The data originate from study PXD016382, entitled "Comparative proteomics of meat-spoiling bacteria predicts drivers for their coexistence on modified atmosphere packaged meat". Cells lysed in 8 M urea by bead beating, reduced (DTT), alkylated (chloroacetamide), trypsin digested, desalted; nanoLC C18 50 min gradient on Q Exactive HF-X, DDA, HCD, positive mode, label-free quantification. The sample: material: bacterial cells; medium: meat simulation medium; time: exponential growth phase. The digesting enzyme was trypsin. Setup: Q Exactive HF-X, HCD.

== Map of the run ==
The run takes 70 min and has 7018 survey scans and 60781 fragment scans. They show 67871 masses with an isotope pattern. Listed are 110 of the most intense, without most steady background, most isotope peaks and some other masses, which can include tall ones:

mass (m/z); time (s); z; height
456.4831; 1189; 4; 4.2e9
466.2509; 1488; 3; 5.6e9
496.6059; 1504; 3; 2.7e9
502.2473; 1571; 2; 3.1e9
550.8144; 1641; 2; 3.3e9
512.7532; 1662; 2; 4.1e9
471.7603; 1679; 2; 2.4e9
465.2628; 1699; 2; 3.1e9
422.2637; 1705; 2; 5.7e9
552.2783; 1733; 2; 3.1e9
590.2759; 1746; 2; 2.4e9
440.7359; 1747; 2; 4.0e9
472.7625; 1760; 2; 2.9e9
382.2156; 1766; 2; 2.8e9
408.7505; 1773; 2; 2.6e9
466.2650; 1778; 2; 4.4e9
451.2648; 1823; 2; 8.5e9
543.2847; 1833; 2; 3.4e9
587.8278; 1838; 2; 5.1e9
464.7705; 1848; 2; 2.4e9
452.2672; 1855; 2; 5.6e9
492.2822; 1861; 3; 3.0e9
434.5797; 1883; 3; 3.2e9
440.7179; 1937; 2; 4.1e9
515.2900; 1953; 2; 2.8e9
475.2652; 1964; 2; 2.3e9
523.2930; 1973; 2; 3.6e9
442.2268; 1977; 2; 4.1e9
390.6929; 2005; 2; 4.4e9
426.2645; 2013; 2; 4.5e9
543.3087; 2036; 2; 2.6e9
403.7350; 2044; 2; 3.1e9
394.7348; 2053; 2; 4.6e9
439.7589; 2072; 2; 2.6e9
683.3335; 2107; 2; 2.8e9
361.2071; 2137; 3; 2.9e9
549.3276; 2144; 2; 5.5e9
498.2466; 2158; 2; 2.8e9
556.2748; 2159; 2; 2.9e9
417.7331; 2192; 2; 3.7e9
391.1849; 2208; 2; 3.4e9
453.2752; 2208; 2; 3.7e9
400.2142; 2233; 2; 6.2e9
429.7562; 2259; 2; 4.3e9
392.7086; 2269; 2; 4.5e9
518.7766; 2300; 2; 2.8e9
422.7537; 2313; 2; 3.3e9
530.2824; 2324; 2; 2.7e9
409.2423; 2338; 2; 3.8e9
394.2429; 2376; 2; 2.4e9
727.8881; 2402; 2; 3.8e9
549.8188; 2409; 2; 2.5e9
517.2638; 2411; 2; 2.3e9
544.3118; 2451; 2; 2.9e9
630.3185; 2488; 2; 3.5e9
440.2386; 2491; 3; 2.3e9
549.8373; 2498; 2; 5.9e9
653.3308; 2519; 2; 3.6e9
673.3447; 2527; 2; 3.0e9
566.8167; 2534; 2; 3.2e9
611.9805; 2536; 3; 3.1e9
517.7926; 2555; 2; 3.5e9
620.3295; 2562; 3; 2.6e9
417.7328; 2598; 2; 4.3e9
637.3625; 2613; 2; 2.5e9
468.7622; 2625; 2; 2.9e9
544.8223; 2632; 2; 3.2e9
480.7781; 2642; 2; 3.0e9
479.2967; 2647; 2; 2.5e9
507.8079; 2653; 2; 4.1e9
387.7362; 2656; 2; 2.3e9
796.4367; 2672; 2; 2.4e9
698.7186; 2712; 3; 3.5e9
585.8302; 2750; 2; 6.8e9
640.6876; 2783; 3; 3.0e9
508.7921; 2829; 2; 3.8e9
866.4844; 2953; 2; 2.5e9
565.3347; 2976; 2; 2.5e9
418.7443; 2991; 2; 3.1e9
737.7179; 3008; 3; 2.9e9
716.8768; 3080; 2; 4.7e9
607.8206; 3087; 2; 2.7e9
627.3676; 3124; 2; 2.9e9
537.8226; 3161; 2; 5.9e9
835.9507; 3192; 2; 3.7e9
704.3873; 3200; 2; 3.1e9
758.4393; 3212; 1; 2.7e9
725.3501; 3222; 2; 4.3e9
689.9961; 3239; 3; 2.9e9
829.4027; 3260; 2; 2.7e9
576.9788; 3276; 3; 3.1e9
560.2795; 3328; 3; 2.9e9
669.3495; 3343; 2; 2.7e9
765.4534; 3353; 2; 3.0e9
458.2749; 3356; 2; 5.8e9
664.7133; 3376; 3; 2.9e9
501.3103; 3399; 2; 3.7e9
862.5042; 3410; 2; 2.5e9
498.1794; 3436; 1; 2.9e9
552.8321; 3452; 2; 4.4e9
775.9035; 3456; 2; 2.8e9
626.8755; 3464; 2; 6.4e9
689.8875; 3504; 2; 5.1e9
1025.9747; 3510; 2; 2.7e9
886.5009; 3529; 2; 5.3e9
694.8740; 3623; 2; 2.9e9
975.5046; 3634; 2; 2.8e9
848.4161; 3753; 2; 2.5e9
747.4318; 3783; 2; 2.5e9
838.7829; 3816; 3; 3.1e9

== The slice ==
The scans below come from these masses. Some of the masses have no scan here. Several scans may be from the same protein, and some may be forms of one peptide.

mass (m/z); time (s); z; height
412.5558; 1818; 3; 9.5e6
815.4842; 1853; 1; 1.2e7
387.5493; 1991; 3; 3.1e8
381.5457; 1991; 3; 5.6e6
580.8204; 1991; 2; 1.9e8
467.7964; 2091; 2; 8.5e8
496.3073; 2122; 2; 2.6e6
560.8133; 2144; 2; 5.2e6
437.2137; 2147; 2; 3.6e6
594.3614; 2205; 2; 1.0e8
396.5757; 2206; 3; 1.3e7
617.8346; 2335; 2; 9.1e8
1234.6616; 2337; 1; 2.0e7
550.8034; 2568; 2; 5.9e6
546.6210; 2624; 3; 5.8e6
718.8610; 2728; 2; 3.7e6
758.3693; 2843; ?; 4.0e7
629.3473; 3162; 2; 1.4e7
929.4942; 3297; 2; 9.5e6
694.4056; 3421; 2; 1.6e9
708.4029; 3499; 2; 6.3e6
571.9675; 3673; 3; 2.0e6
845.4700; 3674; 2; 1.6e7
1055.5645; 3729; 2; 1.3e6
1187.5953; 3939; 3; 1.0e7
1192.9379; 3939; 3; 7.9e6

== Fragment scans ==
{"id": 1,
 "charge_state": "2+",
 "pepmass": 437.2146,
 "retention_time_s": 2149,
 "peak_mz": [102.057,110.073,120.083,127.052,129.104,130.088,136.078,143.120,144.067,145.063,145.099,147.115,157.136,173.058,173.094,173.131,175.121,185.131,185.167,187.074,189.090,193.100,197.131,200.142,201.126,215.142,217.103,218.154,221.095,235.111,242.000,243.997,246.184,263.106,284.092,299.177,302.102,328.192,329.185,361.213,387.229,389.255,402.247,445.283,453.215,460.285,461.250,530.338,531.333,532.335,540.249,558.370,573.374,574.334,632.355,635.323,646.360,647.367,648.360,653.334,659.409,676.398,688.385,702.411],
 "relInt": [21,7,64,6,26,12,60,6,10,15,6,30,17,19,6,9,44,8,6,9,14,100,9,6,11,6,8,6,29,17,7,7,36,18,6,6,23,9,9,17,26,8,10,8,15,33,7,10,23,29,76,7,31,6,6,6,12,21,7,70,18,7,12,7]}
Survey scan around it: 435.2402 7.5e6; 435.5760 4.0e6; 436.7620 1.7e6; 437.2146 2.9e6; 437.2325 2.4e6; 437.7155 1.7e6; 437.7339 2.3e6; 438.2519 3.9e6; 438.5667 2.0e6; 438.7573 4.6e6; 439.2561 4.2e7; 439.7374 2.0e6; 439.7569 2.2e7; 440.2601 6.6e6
Peak annotations: immonium Y at 136.078; y1 at 175.121; a2 at 193.100; b2 at 221.095; y3 at 453.215; y4 at 540.249; y5-18 at 635.323; y5 at 653.334
Best match: GYLSYDR
Match probability: 45%
Other candidates: n/a
Source protein: Two-component system regulatory protein YycI (KII88_08470, A0AB35G157), if the peptide is right

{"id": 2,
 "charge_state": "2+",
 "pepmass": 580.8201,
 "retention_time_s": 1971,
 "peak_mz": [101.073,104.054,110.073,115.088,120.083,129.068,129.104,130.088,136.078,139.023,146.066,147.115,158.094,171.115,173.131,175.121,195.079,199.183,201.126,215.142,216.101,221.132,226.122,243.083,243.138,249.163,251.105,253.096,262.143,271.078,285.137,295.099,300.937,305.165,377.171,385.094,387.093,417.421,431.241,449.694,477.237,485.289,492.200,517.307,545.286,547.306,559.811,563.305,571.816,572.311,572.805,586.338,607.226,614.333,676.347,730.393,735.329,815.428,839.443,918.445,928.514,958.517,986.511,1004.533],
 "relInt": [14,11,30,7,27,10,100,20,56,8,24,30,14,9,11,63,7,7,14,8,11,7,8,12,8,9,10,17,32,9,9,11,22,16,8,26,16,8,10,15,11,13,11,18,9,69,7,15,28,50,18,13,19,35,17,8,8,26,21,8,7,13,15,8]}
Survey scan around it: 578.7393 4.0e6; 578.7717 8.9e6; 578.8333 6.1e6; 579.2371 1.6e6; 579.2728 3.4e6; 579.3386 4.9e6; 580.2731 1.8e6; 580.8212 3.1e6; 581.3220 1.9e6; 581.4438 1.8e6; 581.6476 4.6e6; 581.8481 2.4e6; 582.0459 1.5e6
Peak annotations: a2 at 101.073; immonium F at 120.083; b2 at 129.068; y1-17 at 158.094; y1 at 175.121; b3 at 216.101; y2-17 at 305.165; b5 at 485.289; y4 at 547.306; precursor-18^2 at 571.816; precursor-17^2 at 572.311; a6 at 586.338; b6 at 614.333; y5 at 676.347; y6-17 at 815.428; b8 at 839.443; y7-17 at 928.514; a9 at 958.517; b9 at 986.511
Best match: AGSIREPQFR
Match probability: 99%
Other candidates: n/a
Source protein: Large ribosomal subunit protein uL4 (rplD, A0AB35FZW6)

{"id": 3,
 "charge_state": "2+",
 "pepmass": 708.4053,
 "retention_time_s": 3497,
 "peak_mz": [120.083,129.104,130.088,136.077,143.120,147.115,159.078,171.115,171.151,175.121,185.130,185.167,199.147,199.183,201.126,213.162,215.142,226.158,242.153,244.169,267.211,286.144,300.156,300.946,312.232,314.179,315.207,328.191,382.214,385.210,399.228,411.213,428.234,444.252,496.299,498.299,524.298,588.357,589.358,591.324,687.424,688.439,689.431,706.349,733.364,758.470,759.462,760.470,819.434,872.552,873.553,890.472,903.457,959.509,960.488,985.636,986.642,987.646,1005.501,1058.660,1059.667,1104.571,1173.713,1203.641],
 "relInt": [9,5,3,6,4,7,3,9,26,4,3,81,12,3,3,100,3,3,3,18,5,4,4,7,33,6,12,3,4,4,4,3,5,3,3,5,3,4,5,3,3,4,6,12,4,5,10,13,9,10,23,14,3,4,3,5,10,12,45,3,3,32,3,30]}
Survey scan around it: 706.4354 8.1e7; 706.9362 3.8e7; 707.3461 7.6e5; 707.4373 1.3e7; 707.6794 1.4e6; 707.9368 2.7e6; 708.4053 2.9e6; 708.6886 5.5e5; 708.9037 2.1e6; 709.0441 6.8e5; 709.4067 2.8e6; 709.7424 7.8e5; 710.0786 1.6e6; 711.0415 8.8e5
Peak annotations: immonium F at 120.083; y1-18 at 129.104; y1-17 at 130.088; y1 at 147.115; int VV-28 at 171.151; int AL at 185.130; a2 at 185.167; int VV at 199.147; b2 at 213.162; y2-18 at 226.158; y2 at 244.169; int VDA at 286.144; b3 at 312.232; y3 at 315.207; int VVDA at 385.210; int VDAL at 399.228; y4 at 444.252; y5 at 591.324; y6 at 706.349; y7 at 819.434; y8 at 890.472; y9 at 1005.501; y10 at 1104.571; y11 at 1203.641
Best match: LVVVDALS[Formyl]FEAPK
Match probability: 90%
Other candidates: n/a
Source protein: Large ribosomal subunit protein uL4 (rplD, A0AB35FZW6)

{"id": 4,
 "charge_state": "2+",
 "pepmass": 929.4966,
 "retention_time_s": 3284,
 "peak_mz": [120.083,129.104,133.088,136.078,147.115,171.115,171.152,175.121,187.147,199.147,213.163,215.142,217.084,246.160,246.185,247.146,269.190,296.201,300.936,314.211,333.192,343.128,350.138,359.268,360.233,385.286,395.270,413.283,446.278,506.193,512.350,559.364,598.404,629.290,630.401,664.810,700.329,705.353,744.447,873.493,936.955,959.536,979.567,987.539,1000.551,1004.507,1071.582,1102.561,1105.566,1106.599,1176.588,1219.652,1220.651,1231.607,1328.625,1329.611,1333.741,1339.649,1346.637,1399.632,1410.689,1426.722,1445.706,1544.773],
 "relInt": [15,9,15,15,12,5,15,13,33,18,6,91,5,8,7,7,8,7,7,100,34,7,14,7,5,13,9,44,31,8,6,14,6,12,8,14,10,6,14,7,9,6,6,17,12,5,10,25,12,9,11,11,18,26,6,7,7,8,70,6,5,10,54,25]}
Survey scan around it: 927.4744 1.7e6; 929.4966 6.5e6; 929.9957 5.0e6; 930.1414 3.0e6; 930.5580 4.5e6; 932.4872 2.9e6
Peak annotations: int VV-28 at 171.152; y1 at 175.121; a2 at 187.147; int VV at 199.147; int LV at 213.163; b2 at 215.142; y2 at 246.160; b3-18 at 296.201; b3 at 314.211; y3 at 333.192; a4 at 385.286; b4-18 at 395.270; b4 at 413.283; y4 at 446.278; b5 at 512.350; y5 at 559.364; y6 at 630.401; y12-18^2 at 664.810; y7 at 744.447; y8 at 873.493; y9 at 987.539; y10 at 1102.561; y11 at 1231.607; y12-18 at 1328.625; y12-17 at 1329.611; y12 at 1346.637; y13 at 1445.706; y14 at 1544.773
Best match: TLVVVDEDNENAILSAR
Match probability: 99%
Other candidates: n/a
Source protein: Large ribosomal subunit protein uL4 (rplD, A0AB35FZW6)

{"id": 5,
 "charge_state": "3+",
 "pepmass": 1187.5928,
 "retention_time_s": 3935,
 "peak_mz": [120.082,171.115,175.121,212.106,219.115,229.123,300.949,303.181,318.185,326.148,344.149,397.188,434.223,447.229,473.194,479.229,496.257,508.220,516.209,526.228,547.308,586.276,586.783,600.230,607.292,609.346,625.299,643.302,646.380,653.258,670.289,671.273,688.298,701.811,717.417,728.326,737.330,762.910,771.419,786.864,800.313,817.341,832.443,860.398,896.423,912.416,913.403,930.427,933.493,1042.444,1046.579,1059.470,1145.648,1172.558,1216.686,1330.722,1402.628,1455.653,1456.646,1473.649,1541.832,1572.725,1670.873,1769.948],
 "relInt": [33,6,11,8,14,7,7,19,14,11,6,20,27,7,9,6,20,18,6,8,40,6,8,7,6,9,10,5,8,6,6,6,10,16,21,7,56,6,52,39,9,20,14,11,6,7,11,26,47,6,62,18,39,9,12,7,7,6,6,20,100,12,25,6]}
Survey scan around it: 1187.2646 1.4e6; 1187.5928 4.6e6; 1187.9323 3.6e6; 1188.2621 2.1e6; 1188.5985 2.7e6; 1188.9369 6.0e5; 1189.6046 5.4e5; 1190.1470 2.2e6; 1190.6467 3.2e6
Peak annotations: immonium F at 120.082; int AV at 171.115; y1 at 175.121; int PN at 212.106; int FA at 219.115; int LD at 229.123; y2 at 303.181; int AVF at 318.185; int PNN at 326.148; int LDD at 344.149; int PNNA at 397.188; y3 at 434.223; int FAVE at 447.229; int ELDD at 473.194; int PNNAV at 496.257; b5 at 516.209; y4 at 547.308; b6-17 at 600.230; int PNNAVI at 609.346; y5 at 646.380; b7-18 at 670.289; b7-17 at 671.273; b7 at 688.298; y6 at 717.417; y14-17^2 at 762.910; y14^2 at 771.419; b8-17 at 800.313; b8 at 817.341; y7 at 832.443; b9-18 at 912.416; b9-17 at 913.403; b9 at 930.427; y8 at 933.493; b10-17 at 1042.444; y9 at 1046.579; b10 at 1059.470; y10 at 1145.648; b11 at 1172.558; y11 at 1216.686; y12 at 1330.722; b14-18 at 1455.653; b14-18 iso1 at 1456.646; b14 at 1473.649; y14 at 1541.832; b15 at 1572.725; y15 at 1670.873; y16 at 1769.948
Best match: QDGSQTAEIELDDAVFAVEPNNAVITDAVLMQR picked at isotope +1
Match probability: 99%
Other candidates: n/a
Source protein: Large ribosomal subunit protein uL4 (rplD, A0AB35FZW6)

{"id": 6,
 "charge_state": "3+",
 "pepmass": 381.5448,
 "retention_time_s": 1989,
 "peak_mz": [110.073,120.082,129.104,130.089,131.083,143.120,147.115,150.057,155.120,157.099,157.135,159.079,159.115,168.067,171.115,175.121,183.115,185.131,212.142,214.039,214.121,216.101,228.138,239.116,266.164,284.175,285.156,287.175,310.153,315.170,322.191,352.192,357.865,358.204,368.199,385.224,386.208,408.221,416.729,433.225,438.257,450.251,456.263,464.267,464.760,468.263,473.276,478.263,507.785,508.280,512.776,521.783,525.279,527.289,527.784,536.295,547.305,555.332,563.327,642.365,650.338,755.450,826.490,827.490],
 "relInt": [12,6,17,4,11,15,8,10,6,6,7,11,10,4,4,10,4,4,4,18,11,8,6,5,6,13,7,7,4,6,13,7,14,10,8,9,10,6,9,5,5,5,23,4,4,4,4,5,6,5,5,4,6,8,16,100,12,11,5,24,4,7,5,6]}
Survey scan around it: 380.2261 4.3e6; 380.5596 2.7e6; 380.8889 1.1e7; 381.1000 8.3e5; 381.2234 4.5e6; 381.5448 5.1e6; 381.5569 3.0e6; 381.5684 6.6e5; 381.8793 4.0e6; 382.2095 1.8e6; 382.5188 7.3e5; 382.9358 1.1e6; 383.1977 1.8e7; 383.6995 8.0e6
Peak annotations: immonium F at 120.082; y1 at 175.121; y2 at 322.191; y9^3 at 357.865; y6-17^2 at 408.221; y6^2 at 416.729; y3-17 at 433.225; y3 at 450.251; y7-18^2 at 464.267; y7-17^2 at 464.760; int S[Dehydrated]IRE at 468.263; y7^2 at 473.276; y8^2 at 507.785; y9-18^2 at 527.289; y9-17^2 at 527.784; y9^2 at 536.295; y4 at 547.305
Best match: AGS[Dehydrated]IREPQFR
Match probability: 45%
Other candidates: AGSIRE[Dehydrated]PQFR, probability 40%
Same sequence; the site is what is uncertain.
Source protein: Large ribosomal subunit protein uL4 (rplD, A0AB35FZW6)

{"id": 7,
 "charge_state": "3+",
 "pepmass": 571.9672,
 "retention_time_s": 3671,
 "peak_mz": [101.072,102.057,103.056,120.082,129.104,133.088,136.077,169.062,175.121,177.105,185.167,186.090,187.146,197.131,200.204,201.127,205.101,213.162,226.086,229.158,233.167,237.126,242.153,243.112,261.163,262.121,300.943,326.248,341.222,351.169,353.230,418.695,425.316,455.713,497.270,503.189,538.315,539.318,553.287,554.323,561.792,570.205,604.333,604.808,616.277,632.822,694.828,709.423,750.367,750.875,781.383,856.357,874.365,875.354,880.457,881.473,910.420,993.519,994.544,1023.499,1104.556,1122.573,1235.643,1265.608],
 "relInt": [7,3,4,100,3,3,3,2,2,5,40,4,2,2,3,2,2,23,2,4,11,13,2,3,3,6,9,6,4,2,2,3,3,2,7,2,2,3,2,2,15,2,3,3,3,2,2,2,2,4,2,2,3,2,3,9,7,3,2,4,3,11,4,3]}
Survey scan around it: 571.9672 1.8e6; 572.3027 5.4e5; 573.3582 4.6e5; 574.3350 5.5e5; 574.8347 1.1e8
Peak annotations: immonium Q at 101.072; immonium E at 102.057; immonium F at 120.082; int GF-28 at 177.105; a2 at 185.167; int QG at 186.090; int SI at 201.127; int GF at 205.101; b2 at 213.162; y2 at 237.126; int IQ at 242.153; int QGG at 243.112; int GGF at 262.121; b3 at 326.248; int IVQ at 341.222; y4 at 351.169; b4 at 425.316; b7-18 at 709.423; y8-18 at 856.357; y8 at 874.365; b9 at 993.519; b10-18 at 1104.556; b10 at 1122.573; b11 at 1235.643
Best match: LVIVQSSIEEIQGGFA with an aluminium ion in place of three protons (+23.958 Da); the site is not settled
Match probability: 90%
Other candidates: n/a
Source protein: Large ribosomal subunit protein uL4 (rplD, A0AB35FZW6)

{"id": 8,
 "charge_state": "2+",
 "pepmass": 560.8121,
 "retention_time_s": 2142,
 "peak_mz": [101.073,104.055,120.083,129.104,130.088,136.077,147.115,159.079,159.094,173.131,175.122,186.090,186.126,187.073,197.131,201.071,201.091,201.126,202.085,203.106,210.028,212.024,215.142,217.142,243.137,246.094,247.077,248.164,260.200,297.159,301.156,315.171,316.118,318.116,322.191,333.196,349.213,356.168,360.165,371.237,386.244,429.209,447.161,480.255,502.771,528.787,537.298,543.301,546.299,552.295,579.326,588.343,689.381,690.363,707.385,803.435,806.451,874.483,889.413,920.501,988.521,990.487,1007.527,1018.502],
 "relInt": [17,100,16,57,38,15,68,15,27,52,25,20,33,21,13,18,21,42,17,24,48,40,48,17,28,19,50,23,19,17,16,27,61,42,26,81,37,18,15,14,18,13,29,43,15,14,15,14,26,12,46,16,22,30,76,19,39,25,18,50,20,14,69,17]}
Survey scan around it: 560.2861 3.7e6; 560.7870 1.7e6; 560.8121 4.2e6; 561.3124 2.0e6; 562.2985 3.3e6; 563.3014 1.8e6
Peak annotations: immonium Q at 101.073; immonium M at 104.055; y1-18 at 129.104; y1-17 at 130.088; y1 at 147.115; a2 at 173.131; b2 at 201.126; int SN at 202.085; int TT at 203.106; y2 at 248.164; b3-18 at 297.159; int SNV at 301.156; b3 at 315.171; y3 at 349.213; y4 at 480.255; precursor-17^2 at 552.295; y5 at 579.326; y6-18 at 689.381; y6-17 at 690.363; y6 at 707.385; y7 at 806.451; y8 at 920.501; y9 at 1007.527
Best match: LSNVQVMTTK
Match probability: 99%
Other candidates: n/a
Source protein: Large ribosomal subunit protein uL4 (rplD, A0AB35FZW6)

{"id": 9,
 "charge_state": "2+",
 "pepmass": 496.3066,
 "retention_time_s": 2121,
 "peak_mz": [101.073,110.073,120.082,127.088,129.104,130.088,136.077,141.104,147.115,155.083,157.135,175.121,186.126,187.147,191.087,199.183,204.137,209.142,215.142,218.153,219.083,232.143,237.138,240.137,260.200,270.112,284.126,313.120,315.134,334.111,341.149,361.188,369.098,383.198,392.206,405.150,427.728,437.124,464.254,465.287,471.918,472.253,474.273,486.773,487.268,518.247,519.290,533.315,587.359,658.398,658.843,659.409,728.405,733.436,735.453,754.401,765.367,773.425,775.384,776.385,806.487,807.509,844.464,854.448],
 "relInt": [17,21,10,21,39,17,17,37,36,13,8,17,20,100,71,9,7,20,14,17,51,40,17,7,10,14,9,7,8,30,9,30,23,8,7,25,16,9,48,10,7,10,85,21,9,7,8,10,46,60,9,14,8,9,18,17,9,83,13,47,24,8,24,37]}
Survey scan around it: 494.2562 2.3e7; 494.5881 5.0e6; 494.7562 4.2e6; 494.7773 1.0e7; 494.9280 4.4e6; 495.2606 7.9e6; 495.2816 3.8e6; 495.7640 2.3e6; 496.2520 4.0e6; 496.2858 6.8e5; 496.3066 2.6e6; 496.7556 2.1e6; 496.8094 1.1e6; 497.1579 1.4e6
Peak annotations: y1-17 at 130.088; immonium Y at 136.077; y1 at 147.115; b2-17 at 240.137; y2 at 260.200; y6 at 735.453; y7 at 806.487
Best match: K[Carbamidomethyl]AYQLALK
Match probability: 20%
Other candidates: [Carbamidomethyl]-KAYQLALK, probability 20%
Same sequence; the site is what is uncertain.
Source protein: Large ribosomal subunit protein uL4 (rplD, A0AB35FZW6), if the peptide is right

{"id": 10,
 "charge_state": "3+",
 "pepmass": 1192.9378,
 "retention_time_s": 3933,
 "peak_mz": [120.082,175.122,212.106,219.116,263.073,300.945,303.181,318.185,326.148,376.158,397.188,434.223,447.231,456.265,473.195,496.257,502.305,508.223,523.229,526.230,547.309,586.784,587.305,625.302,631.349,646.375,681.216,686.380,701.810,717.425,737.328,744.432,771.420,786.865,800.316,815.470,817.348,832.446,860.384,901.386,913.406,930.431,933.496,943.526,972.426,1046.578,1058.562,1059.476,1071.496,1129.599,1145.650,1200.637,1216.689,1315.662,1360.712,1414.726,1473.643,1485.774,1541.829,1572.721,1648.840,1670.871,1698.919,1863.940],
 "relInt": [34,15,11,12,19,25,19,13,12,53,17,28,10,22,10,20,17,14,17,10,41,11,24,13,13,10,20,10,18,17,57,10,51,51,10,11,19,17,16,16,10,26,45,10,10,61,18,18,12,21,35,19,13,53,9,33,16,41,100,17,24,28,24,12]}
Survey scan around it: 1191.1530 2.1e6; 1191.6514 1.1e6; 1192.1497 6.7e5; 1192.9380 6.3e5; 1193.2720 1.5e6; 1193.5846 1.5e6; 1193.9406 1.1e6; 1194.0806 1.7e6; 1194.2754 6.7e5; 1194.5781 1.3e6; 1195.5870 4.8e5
Peak annotations: immonium F at 120.082; y1 at 175.122; y2 at 303.181; int AVF at 318.185; y3 at 434.223; int FAVE at 447.231; int ELDD at 473.195; y4 at 547.309; y5 at 646.375; y6 at 717.425; b8-17 at 800.316; b8 at 817.348; y7 at 832.446; b9-17 at 913.406; b9 at 930.431; y8 at 933.496; y9 at 1046.578; b10 at 1059.476; y10 at 1145.650; y11 at 1216.689; b14 at 1473.643; b15 at 1572.721
Best match: QDGSQTAEIELDDAVFAVEP[Oxidation]NNAVITDAVLMQR picked at isotope +1
Match probability: 85%
Other candidates: n/a
Source protein: Large ribosomal subunit protein uL4 (rplD, A0AB35FZW6)

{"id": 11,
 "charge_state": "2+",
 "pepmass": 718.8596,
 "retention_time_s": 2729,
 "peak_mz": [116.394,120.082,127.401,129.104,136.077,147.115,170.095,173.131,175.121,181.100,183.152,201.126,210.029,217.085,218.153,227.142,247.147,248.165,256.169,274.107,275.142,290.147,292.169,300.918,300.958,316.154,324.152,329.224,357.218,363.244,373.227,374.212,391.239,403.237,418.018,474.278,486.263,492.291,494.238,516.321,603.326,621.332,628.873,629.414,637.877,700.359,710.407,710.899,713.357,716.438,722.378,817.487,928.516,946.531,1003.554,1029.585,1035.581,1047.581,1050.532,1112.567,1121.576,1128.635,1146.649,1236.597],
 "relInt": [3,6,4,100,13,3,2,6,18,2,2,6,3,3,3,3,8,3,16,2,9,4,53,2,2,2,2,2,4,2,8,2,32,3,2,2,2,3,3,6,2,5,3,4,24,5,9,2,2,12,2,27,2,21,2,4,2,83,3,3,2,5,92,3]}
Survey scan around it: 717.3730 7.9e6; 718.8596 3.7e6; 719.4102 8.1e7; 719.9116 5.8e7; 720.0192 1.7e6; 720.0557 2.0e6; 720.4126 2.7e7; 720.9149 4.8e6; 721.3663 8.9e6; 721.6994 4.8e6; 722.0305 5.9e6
Peak annotations: y1-18 at 129.104; y1 at 147.115; a2 at 173.131; b2 at 201.126; b3 at 316.154; y4 at 494.238; y9 at 1050.532; y10 at 1121.576; y11 at 1236.597
Best match: VTDANTDIISEMK
Match probability: 90%
Other candidates: n/a
Source protein: Two-component system regulatory protein YycI (KII88_08470, A0AB35G157)

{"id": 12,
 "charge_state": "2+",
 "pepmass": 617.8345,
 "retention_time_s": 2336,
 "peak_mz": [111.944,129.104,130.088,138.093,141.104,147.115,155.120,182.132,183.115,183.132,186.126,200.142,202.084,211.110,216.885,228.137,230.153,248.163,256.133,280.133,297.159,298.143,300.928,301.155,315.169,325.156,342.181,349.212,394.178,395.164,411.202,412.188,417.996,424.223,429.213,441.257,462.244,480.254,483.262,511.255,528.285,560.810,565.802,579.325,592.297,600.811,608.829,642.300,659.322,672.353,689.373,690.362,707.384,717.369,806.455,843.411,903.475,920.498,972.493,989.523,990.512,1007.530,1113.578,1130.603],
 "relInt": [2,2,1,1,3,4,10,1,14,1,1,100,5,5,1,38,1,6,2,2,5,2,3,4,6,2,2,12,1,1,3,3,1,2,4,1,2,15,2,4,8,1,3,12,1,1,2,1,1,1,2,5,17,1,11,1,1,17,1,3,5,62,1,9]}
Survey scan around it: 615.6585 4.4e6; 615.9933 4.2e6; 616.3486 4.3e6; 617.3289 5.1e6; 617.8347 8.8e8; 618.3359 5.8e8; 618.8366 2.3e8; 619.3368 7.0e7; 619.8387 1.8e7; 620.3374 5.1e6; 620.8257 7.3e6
Compared with scan 8, the neutral mass is about 114.04 Da heavier. The peaks in common include scan 8's y2, y3, y4, y5, y6, y7, y8 and y9. Moved by the same mass: that scan's b2 to 315.169 (b3 here), b3 to 429.213 (b4 here).
Peak annotations: y1-18 at 129.104; y1-17 at 130.088; y1 at 147.115; a2 at 200.142; int SN at 202.084; b2-17 at 211.110; b2 at 228.137; y2-18 at 230.153; y2 at 248.163; b3-18 at 297.159; b3-17 at 298.143; int SNV at 301.155; b3 at 315.169; int NVQ at 342.181; y3 at 349.212; b4-18 at 411.202; b4-17 at 412.188; b4 at 429.213; y4-18 at 462.244; y4 at 480.254; b5-17 at 511.255; b5 at 528.285; y10^2 at 560.810; y5 at 579.325; precursor-18^2 at 608.829; y6-18 at 689.373; y6-17 at 690.362; y6 at 707.384; y7 at 806.455; y8-17 at 903.475; y8 at 920.498; y9-18 at 989.523; y9-17 at 990.512; y9 at 1007.530
Best match: NLSNVQVMTTK
Match probability: 99%
Other candidates: n/a
Source protein: Large ribosomal subunit protein uL4 (rplD, A0AB35FZW6)

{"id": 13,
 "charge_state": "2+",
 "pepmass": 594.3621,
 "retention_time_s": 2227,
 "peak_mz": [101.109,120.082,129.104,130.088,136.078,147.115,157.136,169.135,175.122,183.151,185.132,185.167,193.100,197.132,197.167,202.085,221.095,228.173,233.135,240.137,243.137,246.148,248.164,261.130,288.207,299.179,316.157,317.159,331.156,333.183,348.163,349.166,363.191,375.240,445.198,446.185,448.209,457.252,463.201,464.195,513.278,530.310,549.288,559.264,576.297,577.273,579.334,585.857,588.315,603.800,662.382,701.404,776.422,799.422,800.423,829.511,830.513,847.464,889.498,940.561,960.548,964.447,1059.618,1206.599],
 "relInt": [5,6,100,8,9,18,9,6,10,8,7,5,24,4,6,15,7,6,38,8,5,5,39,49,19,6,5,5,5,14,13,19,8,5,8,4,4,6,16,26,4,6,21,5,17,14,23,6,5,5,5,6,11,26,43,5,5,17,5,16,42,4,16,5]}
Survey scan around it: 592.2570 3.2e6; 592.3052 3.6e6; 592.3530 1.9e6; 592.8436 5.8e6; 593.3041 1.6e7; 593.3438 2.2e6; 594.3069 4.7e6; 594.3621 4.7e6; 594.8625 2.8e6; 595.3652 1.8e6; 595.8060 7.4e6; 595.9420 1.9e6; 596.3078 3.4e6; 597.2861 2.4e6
Peak annotations: a1 at 101.109; y1-18 at 129.104; y1-17 at 130.088; y1 at 147.115; b2 at 228.173; y2 at 248.164; int VDT at 316.157; y3 at 363.191; y10^2 at 530.310; y5 at 549.288; y6 at 662.382; y7 at 776.422; y8 at 847.464; b9 at 940.561; y9 at 960.548; y10 at 1059.618
Best match: KVLANLSVDTK
Match probability: 99%
Other candidates: n/a
Source protein: Large ribosomal subunit protein uL4 (rplD, A0AB35FZW6)

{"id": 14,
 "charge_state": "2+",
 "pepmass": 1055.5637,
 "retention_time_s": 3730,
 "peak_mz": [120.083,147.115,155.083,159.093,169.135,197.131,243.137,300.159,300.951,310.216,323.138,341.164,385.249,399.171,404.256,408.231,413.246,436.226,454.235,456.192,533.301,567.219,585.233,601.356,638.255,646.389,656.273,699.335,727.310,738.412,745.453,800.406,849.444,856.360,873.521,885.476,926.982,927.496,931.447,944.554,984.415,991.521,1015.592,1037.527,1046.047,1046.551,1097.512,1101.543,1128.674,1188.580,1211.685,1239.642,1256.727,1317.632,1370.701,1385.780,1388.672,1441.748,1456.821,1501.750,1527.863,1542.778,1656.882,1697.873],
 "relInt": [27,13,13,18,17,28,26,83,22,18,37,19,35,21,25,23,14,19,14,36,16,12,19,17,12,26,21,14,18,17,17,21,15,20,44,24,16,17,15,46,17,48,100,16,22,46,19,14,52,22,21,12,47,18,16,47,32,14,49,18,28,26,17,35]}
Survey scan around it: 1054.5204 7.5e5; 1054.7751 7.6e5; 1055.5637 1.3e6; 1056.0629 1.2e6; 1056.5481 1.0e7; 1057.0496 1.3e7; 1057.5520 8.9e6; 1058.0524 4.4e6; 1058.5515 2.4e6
Peak annotations: immonium F at 120.083; y1 at 147.115; b2 at 243.137; b3 at 300.159; int LPV at 310.216; a4 at 385.249; b4 at 413.246; y6 at 800.406; y15^2 at 849.444; y7 at 931.447; precursor-18^2 at 1046.551; y9 at 1101.543; y10 at 1188.580; y11 at 1317.632; y12 at 1388.672; y13 at 1501.750; y15 at 1697.873
Best match: IEGLPVIAESGIMTFQYNK
Match probability: 99%
Other candidates: n/a
Source protein: Two-component system regulatory protein YycI (KII88_08470, A0AB35G157)
Another precursor seems to contribute: GPWDEAAEQIAAGAVLEGTVK (2+, m/z 1056.55): b2 at 155.083; b3 at 341.164; y4 at 404.256; b4 at 456.192; y5 at 533.301; y6 at 646.389; b6 at 656.273; b7 at 727.310; y7 at 745.453; b8 at 856.360; y9 at 873.521; y10 at 944.554; b9 at 984.415; y11 at 1015.592; y12 at 1128.674; y14 at 1385.780; y15 at 1456.821; y16 at 1527.863

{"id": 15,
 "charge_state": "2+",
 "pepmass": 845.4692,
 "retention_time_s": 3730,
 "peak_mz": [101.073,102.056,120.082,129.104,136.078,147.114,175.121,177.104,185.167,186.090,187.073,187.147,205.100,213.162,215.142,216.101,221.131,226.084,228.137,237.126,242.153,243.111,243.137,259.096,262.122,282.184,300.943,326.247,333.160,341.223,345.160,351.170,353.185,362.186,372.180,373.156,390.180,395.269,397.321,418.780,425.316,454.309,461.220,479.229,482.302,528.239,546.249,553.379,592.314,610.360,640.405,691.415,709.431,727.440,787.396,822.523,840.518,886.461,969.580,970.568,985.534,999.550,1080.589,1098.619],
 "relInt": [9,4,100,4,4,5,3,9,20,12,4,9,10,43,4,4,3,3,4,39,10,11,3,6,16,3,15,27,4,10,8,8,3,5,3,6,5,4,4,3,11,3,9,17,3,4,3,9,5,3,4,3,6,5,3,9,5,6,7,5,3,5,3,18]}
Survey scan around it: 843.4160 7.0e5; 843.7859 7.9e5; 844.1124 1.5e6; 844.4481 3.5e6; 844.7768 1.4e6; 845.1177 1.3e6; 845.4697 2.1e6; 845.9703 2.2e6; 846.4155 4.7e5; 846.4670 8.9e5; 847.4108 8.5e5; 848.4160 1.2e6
Relative to scan 7, the neutral mass is about 23.96 Da lighter. The peaks in common include that scan's b2, b3, b4, y2 and y4. Moved by the same mass: that scan's b9 to 969.580, b10 to 1098.619.
Peak annotations: immonium Q at 101.073; immonium E at 102.056; immonium F at 120.082; int GF-28 at 177.104; a2 at 185.167; int QG at 186.090; int GF at 205.100; b2 at 213.162; int IE-28 at 215.142; int QS at 216.101; int VQ at 228.137; y2 at 237.126; int IQ at 242.153; int QGG at 243.111; int IE at 243.137; int EE at 259.096; int GGF at 262.122; b3 at 326.247; y4-18 at 333.160; int IVQ at 341.223; y4 at 351.170; int IEE at 372.180; int QGGF at 390.180; a4 at 397.321; b4 at 425.316; y5 at 479.229; b5 at 553.379; y6 at 592.314; b6 at 640.405; b7-18 at 709.431; b7 at 727.440; b8-18 at 822.523; b8 at 840.518; b9 at 969.580; b10-18 at 1080.589; b10 at 1098.619
Best match: LVIVQSSIEEIQGGFA
Match probability: 99%
Other candidates: n/a
Source protein: Large ribosomal subunit protein uL4 (rplD, A0AB35FZW6)

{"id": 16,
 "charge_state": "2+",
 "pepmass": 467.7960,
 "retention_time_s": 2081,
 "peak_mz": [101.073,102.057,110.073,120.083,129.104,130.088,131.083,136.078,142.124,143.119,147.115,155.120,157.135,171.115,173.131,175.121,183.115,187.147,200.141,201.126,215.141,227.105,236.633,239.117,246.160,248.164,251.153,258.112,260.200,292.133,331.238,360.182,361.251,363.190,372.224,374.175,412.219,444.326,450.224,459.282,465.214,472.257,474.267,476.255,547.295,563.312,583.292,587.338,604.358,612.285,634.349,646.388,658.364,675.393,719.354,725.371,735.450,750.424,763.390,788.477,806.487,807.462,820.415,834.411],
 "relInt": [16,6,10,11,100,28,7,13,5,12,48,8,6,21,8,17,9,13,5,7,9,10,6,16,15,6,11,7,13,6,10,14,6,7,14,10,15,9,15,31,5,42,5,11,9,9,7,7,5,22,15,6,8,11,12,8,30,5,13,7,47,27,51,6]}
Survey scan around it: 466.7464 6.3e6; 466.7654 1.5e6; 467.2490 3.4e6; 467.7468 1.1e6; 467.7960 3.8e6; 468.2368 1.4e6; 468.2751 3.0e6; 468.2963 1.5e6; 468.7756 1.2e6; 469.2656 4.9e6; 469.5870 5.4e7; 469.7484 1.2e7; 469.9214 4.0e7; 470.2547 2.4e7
Peak annotations: immonium Q at 101.073; y1-18 at 129.104; y1-17 at 130.088; immonium Y at 136.078; y1 at 147.115; b2-17 at 183.115; b2 at 200.141; y2 at 260.200; y3 at 331.238; y4 at 444.326; precursor-17^2 at 459.282; int AYQL at 476.255; b5 at 604.358; b6-17 at 658.364; b6 at 675.393; y6 at 735.450; b7 at 788.477; y7 at 806.487
Best match: KAYQLALK
Match probability: 99%
Other candidates: n/a
Source protein: Large ribosomal subunit protein uL4 (rplD, A0AB35FZW6)

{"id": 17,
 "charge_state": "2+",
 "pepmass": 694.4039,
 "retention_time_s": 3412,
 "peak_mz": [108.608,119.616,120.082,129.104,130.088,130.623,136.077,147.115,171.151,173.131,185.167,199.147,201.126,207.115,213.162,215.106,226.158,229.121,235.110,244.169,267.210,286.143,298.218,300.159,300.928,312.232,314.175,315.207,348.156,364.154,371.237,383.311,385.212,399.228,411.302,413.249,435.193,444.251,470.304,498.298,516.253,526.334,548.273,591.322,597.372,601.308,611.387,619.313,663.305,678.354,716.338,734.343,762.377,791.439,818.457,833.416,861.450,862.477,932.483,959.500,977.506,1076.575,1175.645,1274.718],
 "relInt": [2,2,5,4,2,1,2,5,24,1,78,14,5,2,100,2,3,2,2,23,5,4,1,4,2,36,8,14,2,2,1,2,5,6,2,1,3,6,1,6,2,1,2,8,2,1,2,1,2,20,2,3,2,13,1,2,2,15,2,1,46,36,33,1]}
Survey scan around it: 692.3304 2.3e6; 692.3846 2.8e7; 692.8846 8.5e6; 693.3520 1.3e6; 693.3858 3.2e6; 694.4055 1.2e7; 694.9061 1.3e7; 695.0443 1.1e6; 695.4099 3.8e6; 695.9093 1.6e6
Against scan 3, this peptide measures about 28.00 Da lighter. The peaks in common include that scan's b2, b3, y1, y2, y3, y4 and y5. Moved by the same mass: scan 3's y6 to 678.354, y7 to 791.439, y8 to 862.477, y9 to 977.506, y10 to 1076.575.
Peak annotations: immonium F at 120.082; y1-18 at 129.104; y1-17 at 130.088; y1 at 147.115; int VV-28 at 171.151; int LS-28 at 173.131; a2 at 185.167; int VV at 199.147; int LS at 201.126; int SF-28 at 207.115; b2 at 213.162; int VD at 215.106; y2-18 at 226.158; int SF at 235.110; y2 at 244.169; int VDA at 286.143; int VVV at 298.218; int DAL at 300.159; b3 at 312.232; int VVD at 314.175; y3 at 315.207; int SFE at 364.154; int VVDA at 385.212; int VDAL at 399.228; b4 at 411.302; int SFEA at 435.193; y4 at 444.251; b5 at 526.334; y5 at 591.322; b6 at 597.372; y6 at 678.354; y7 at 791.439; y8 at 862.477; y9-18 at 959.500; y9 at 977.506; y10 at 1076.575; y11 at 1175.645; y12 at 1274.718
Best match: LVVVDALSFEAPK
Match probability: 99%
Other candidates: n/a
Source protein: Large ribosomal subunit protein uL4 (rplD, A0AB35FZW6)

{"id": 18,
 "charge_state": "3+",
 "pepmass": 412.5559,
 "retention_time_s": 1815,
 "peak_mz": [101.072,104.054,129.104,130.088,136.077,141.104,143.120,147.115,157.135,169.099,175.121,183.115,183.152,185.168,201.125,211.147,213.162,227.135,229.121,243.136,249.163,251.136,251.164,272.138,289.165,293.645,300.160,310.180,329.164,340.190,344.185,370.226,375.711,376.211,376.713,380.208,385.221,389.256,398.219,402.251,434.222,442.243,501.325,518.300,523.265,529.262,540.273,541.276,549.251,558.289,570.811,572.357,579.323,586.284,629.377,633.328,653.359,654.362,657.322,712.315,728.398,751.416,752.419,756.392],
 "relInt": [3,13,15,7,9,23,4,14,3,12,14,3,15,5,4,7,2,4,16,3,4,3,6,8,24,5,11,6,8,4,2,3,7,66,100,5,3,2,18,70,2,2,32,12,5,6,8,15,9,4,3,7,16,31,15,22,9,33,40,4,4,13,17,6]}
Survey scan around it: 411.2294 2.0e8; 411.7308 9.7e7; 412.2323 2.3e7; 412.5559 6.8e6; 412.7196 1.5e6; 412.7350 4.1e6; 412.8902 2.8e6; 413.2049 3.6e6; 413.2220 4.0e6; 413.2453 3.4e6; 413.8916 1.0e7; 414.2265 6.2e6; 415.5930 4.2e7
Peak annotations: immonium Q at 101.072; immonium M at 104.054; y1-18 at 129.104; y1-17 at 130.088; y1 at 147.115; a2 at 201.125; b2 at 229.121; b5 at 529.262; y5 at 579.323; b6 at 657.322; a7 at 728.398; b7 at 756.392
Best match: N[Deamidated]LSNVQVMTTK
Match probability: 30%
Other candidates: n/a
Source protein: Large ribosomal subunit protein uL4 (rplD, A0AB35FZW6), if the peptide is right

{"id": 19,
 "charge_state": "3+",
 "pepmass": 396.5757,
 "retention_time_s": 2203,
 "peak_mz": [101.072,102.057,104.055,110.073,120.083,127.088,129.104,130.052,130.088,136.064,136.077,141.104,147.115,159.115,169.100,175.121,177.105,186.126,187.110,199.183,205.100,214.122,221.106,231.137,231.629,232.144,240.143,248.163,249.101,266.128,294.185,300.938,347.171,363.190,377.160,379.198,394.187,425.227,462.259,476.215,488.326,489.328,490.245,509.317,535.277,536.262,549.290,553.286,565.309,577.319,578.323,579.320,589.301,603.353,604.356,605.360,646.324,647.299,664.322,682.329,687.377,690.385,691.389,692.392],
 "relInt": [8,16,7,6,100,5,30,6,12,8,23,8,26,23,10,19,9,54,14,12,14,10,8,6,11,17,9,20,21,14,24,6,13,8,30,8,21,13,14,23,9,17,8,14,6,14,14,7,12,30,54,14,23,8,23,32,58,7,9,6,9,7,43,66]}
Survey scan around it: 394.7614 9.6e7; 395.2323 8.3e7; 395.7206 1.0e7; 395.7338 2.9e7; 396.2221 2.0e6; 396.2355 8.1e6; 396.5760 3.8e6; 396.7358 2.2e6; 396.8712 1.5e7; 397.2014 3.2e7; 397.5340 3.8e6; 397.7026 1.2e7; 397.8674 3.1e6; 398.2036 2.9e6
Same neutral mass as scan 13, at another charge and at about the same time. The peaks in common include that scan's y1, y2, y3 and y5.
Peak annotations: y1-18 at 129.104; y1-17 at 130.088; y1 at 147.115; y2-17 at 231.137; y4^2 at 231.629; y2 at 248.163; y3 at 363.190; y4 at 462.259; b5-17 at 509.317; y5 at 549.290
Best match: KVLANLSVDTK
Match probability: 90%
Other candidates: n/a
Source protein: Large ribosomal subunit protein uL4 (rplD, A0AB35FZW6)
Another precursor seems to contribute: FGLEDGR (2+, m/z 397.20): y1 at 175.121; b2 at 205.100; y2 at 232.144; y3 at 347.171; y4 at 476.215; y5 at 589.301; y6 at 646.324

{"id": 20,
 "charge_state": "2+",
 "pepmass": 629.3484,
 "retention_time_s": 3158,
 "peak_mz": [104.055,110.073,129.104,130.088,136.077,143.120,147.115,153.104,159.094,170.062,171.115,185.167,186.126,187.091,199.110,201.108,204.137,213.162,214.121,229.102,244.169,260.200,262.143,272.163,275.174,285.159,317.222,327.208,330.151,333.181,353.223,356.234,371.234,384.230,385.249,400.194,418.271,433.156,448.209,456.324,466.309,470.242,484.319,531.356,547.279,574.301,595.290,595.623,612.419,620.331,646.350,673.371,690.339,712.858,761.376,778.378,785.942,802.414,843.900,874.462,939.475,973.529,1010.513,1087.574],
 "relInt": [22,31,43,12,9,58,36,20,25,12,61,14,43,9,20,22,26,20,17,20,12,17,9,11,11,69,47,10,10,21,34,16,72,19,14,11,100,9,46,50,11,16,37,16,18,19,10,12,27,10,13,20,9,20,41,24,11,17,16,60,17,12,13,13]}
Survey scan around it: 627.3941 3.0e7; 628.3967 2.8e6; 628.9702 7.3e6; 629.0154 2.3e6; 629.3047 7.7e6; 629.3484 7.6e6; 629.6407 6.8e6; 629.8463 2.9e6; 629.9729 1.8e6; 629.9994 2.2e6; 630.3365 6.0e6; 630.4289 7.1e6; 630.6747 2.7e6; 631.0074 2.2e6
Peak annotations: y1-18 at 129.104; y1-17 at 130.088; a2 at 143.120; y1 at 147.115; b2-18 at 153.104; b2 at 171.115; y2 at 262.143; b3 at 285.159; int INV at 327.208; y3 at 333.181; a4 at 356.234; b4 at 384.230; y4 at 448.209; y5 at 547.279; y6 at 646.350; y7 at 761.376; y8 at 874.462; y9 at 973.529; y10 at 1087.574
Best match: GINVLDVVN[Deamidated]ADK
Match probability: 99%
Other candidates: n/a
Source protein: Large ribosomal subunit protein uL4 (rplD, A0AB35FZW6)

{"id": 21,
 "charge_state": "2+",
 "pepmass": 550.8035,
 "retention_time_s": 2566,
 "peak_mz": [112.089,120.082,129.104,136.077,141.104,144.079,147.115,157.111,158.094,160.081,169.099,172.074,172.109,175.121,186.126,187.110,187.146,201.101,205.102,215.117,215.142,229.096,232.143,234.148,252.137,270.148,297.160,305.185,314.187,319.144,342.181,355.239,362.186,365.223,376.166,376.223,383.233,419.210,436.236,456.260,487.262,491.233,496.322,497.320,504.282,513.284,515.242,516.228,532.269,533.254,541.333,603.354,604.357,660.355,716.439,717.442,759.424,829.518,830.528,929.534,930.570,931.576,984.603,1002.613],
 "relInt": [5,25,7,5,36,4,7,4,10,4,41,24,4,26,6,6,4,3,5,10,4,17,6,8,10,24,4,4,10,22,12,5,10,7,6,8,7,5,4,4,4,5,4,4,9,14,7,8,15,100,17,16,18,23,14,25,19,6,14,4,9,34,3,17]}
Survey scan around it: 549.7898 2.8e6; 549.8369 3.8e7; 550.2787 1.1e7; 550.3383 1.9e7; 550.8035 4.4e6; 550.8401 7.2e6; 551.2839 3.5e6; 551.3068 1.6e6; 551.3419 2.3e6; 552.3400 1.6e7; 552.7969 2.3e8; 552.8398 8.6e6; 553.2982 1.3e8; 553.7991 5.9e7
Peak annotations: immonium R-17 at 112.089; immonium F at 120.082; a2 at 144.079; y1-18 at 157.111; y1-17 at 158.094; b2 at 172.074; y1 at 175.121; a3 at 201.101; b3 at 229.096; a4 at 314.187; b4 at 342.181; y4 at 456.260; y5 at 513.284; y6 at 660.355; y7 at 759.424; y9 at 929.534
Best match: [Carbamidomethyl]-GGGIVFGPSPR
Match probability: 70%
Other candidates: n/a
Source protein: Large ribosomal subunit protein uL4 (rplD, A0AB35FZW6), if the peptide is right

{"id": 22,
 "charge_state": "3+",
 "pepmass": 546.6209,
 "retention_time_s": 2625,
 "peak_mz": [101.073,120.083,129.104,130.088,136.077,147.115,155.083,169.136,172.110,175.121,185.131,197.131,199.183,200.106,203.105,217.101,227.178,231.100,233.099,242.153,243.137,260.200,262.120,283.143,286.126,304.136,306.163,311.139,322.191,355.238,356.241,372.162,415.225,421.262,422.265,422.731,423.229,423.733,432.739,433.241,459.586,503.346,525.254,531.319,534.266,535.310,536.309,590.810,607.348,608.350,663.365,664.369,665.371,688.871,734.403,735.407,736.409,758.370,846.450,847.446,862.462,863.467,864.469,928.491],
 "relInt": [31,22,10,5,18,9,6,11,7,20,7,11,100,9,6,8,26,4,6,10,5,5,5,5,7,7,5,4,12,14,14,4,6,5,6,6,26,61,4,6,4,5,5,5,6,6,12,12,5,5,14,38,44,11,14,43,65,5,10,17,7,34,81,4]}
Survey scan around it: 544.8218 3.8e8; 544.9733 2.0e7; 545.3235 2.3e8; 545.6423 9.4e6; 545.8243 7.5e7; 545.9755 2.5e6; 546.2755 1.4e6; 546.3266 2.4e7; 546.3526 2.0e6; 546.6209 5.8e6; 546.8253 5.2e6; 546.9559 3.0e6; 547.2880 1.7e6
Peak annotations: immonium F at 120.083; y1 at 175.121; b2 at 262.120; y12^3 at 459.586; y9^2 at 534.266; y10^2 at 590.810; y12^2 at 688.871
Best match: FNPVLTADKTNFDR
Match probability: 90%
Other candidates: n/a
Source protein: Two-component system regulatory protein YycI (KII88_08470, A0AB35G157)

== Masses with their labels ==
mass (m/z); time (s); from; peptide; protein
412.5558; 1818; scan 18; N[Deamidated]LSNVQVMTTK (only a guess); rplD, if the peptide is right
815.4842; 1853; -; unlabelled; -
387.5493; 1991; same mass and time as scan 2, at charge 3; AGSIREPQFR; rplD
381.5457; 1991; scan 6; AGS[Dehydrated]IREPQFR (site uncertain); rplD
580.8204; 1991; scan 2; AGSIREPQFR; rplD
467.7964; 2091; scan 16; KAYQLALK; rplD
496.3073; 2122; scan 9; K[Carbamidomethyl]AYQLALK (only a guess); rplD, if the peptide is right
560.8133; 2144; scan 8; LSNVQVMTTK; rplD
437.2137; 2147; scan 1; GYLSYDR (only a guess); Two-component system regulatory protein YycI (A0AB35G157), if the peptide is right
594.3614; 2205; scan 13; KVLANLSVDTK; rplD
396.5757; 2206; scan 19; KVLANLSVDTK; rplD
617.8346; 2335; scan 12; NLSNVQVMTTK; rplD
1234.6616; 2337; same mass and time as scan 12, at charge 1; NLSNVQVMTTK; rplD
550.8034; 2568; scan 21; [Carbamidomethyl]-GGGIVFGPSPR (uncertain); rplD, if the peptide is right
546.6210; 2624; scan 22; FNPVLTADKTNFDR; Two-component system regulatory protein YycI (A0AB35G157)
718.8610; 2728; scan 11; VTDANTDIISEMK; Two-component system regulatory protein YycI (A0AB35G157)
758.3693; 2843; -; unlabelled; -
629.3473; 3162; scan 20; GINVLDVVN[Deamidated]ADK; rplD
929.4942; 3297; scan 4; TLVVVDEDNENAILSAR; rplD
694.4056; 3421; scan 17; LVVVDALSFEAPK; rplD
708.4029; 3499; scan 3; LVVVDALS[Formyl]FEAPK; rplD
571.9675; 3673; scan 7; LVIVQSSIEEIQGGFA, carrying an aluminium ion in place of three protons (+23.958 Da) at an undetermined site; rplD
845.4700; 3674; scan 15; LVIVQSSIEEIQGGFA; rplD
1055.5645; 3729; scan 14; IEGLPVIAESGIMTFQYNK; Two-component system regulatory protein YycI (A0AB35G157)
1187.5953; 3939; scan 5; QDGSQTAEIELDDAVFAVEPNNAVITDAVLMQR picked at isotope +1; rplD
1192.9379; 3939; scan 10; QDGSQTAEIELDDAVFAVEP[Oxidation]NNAVITDAVLMQR picked at isotope +1; rplD

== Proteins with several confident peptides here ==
- Scans 2, 3, 4, 5, 6, 7, 8, 10, 12, 13, 15, 16, 17, 19 and 20: 10 peptides of Large ribosomal subunit protein uL4 (rplD, A0AB35FZW6). These scans cover residues 9-41, 75-84, 104-111, 123-135 and 141-207 of its 207 residues. Scans 9, 18 and 21 may belong here too.
- Scans 11, 14 and 22: 3 peptides of Two-component system regulatory protein YycI (KII88_08470, A0AB35G157). These scans cover residues 35-47, 123-136 and 142-160 of its 254 residues. Scan 1 may belong here too.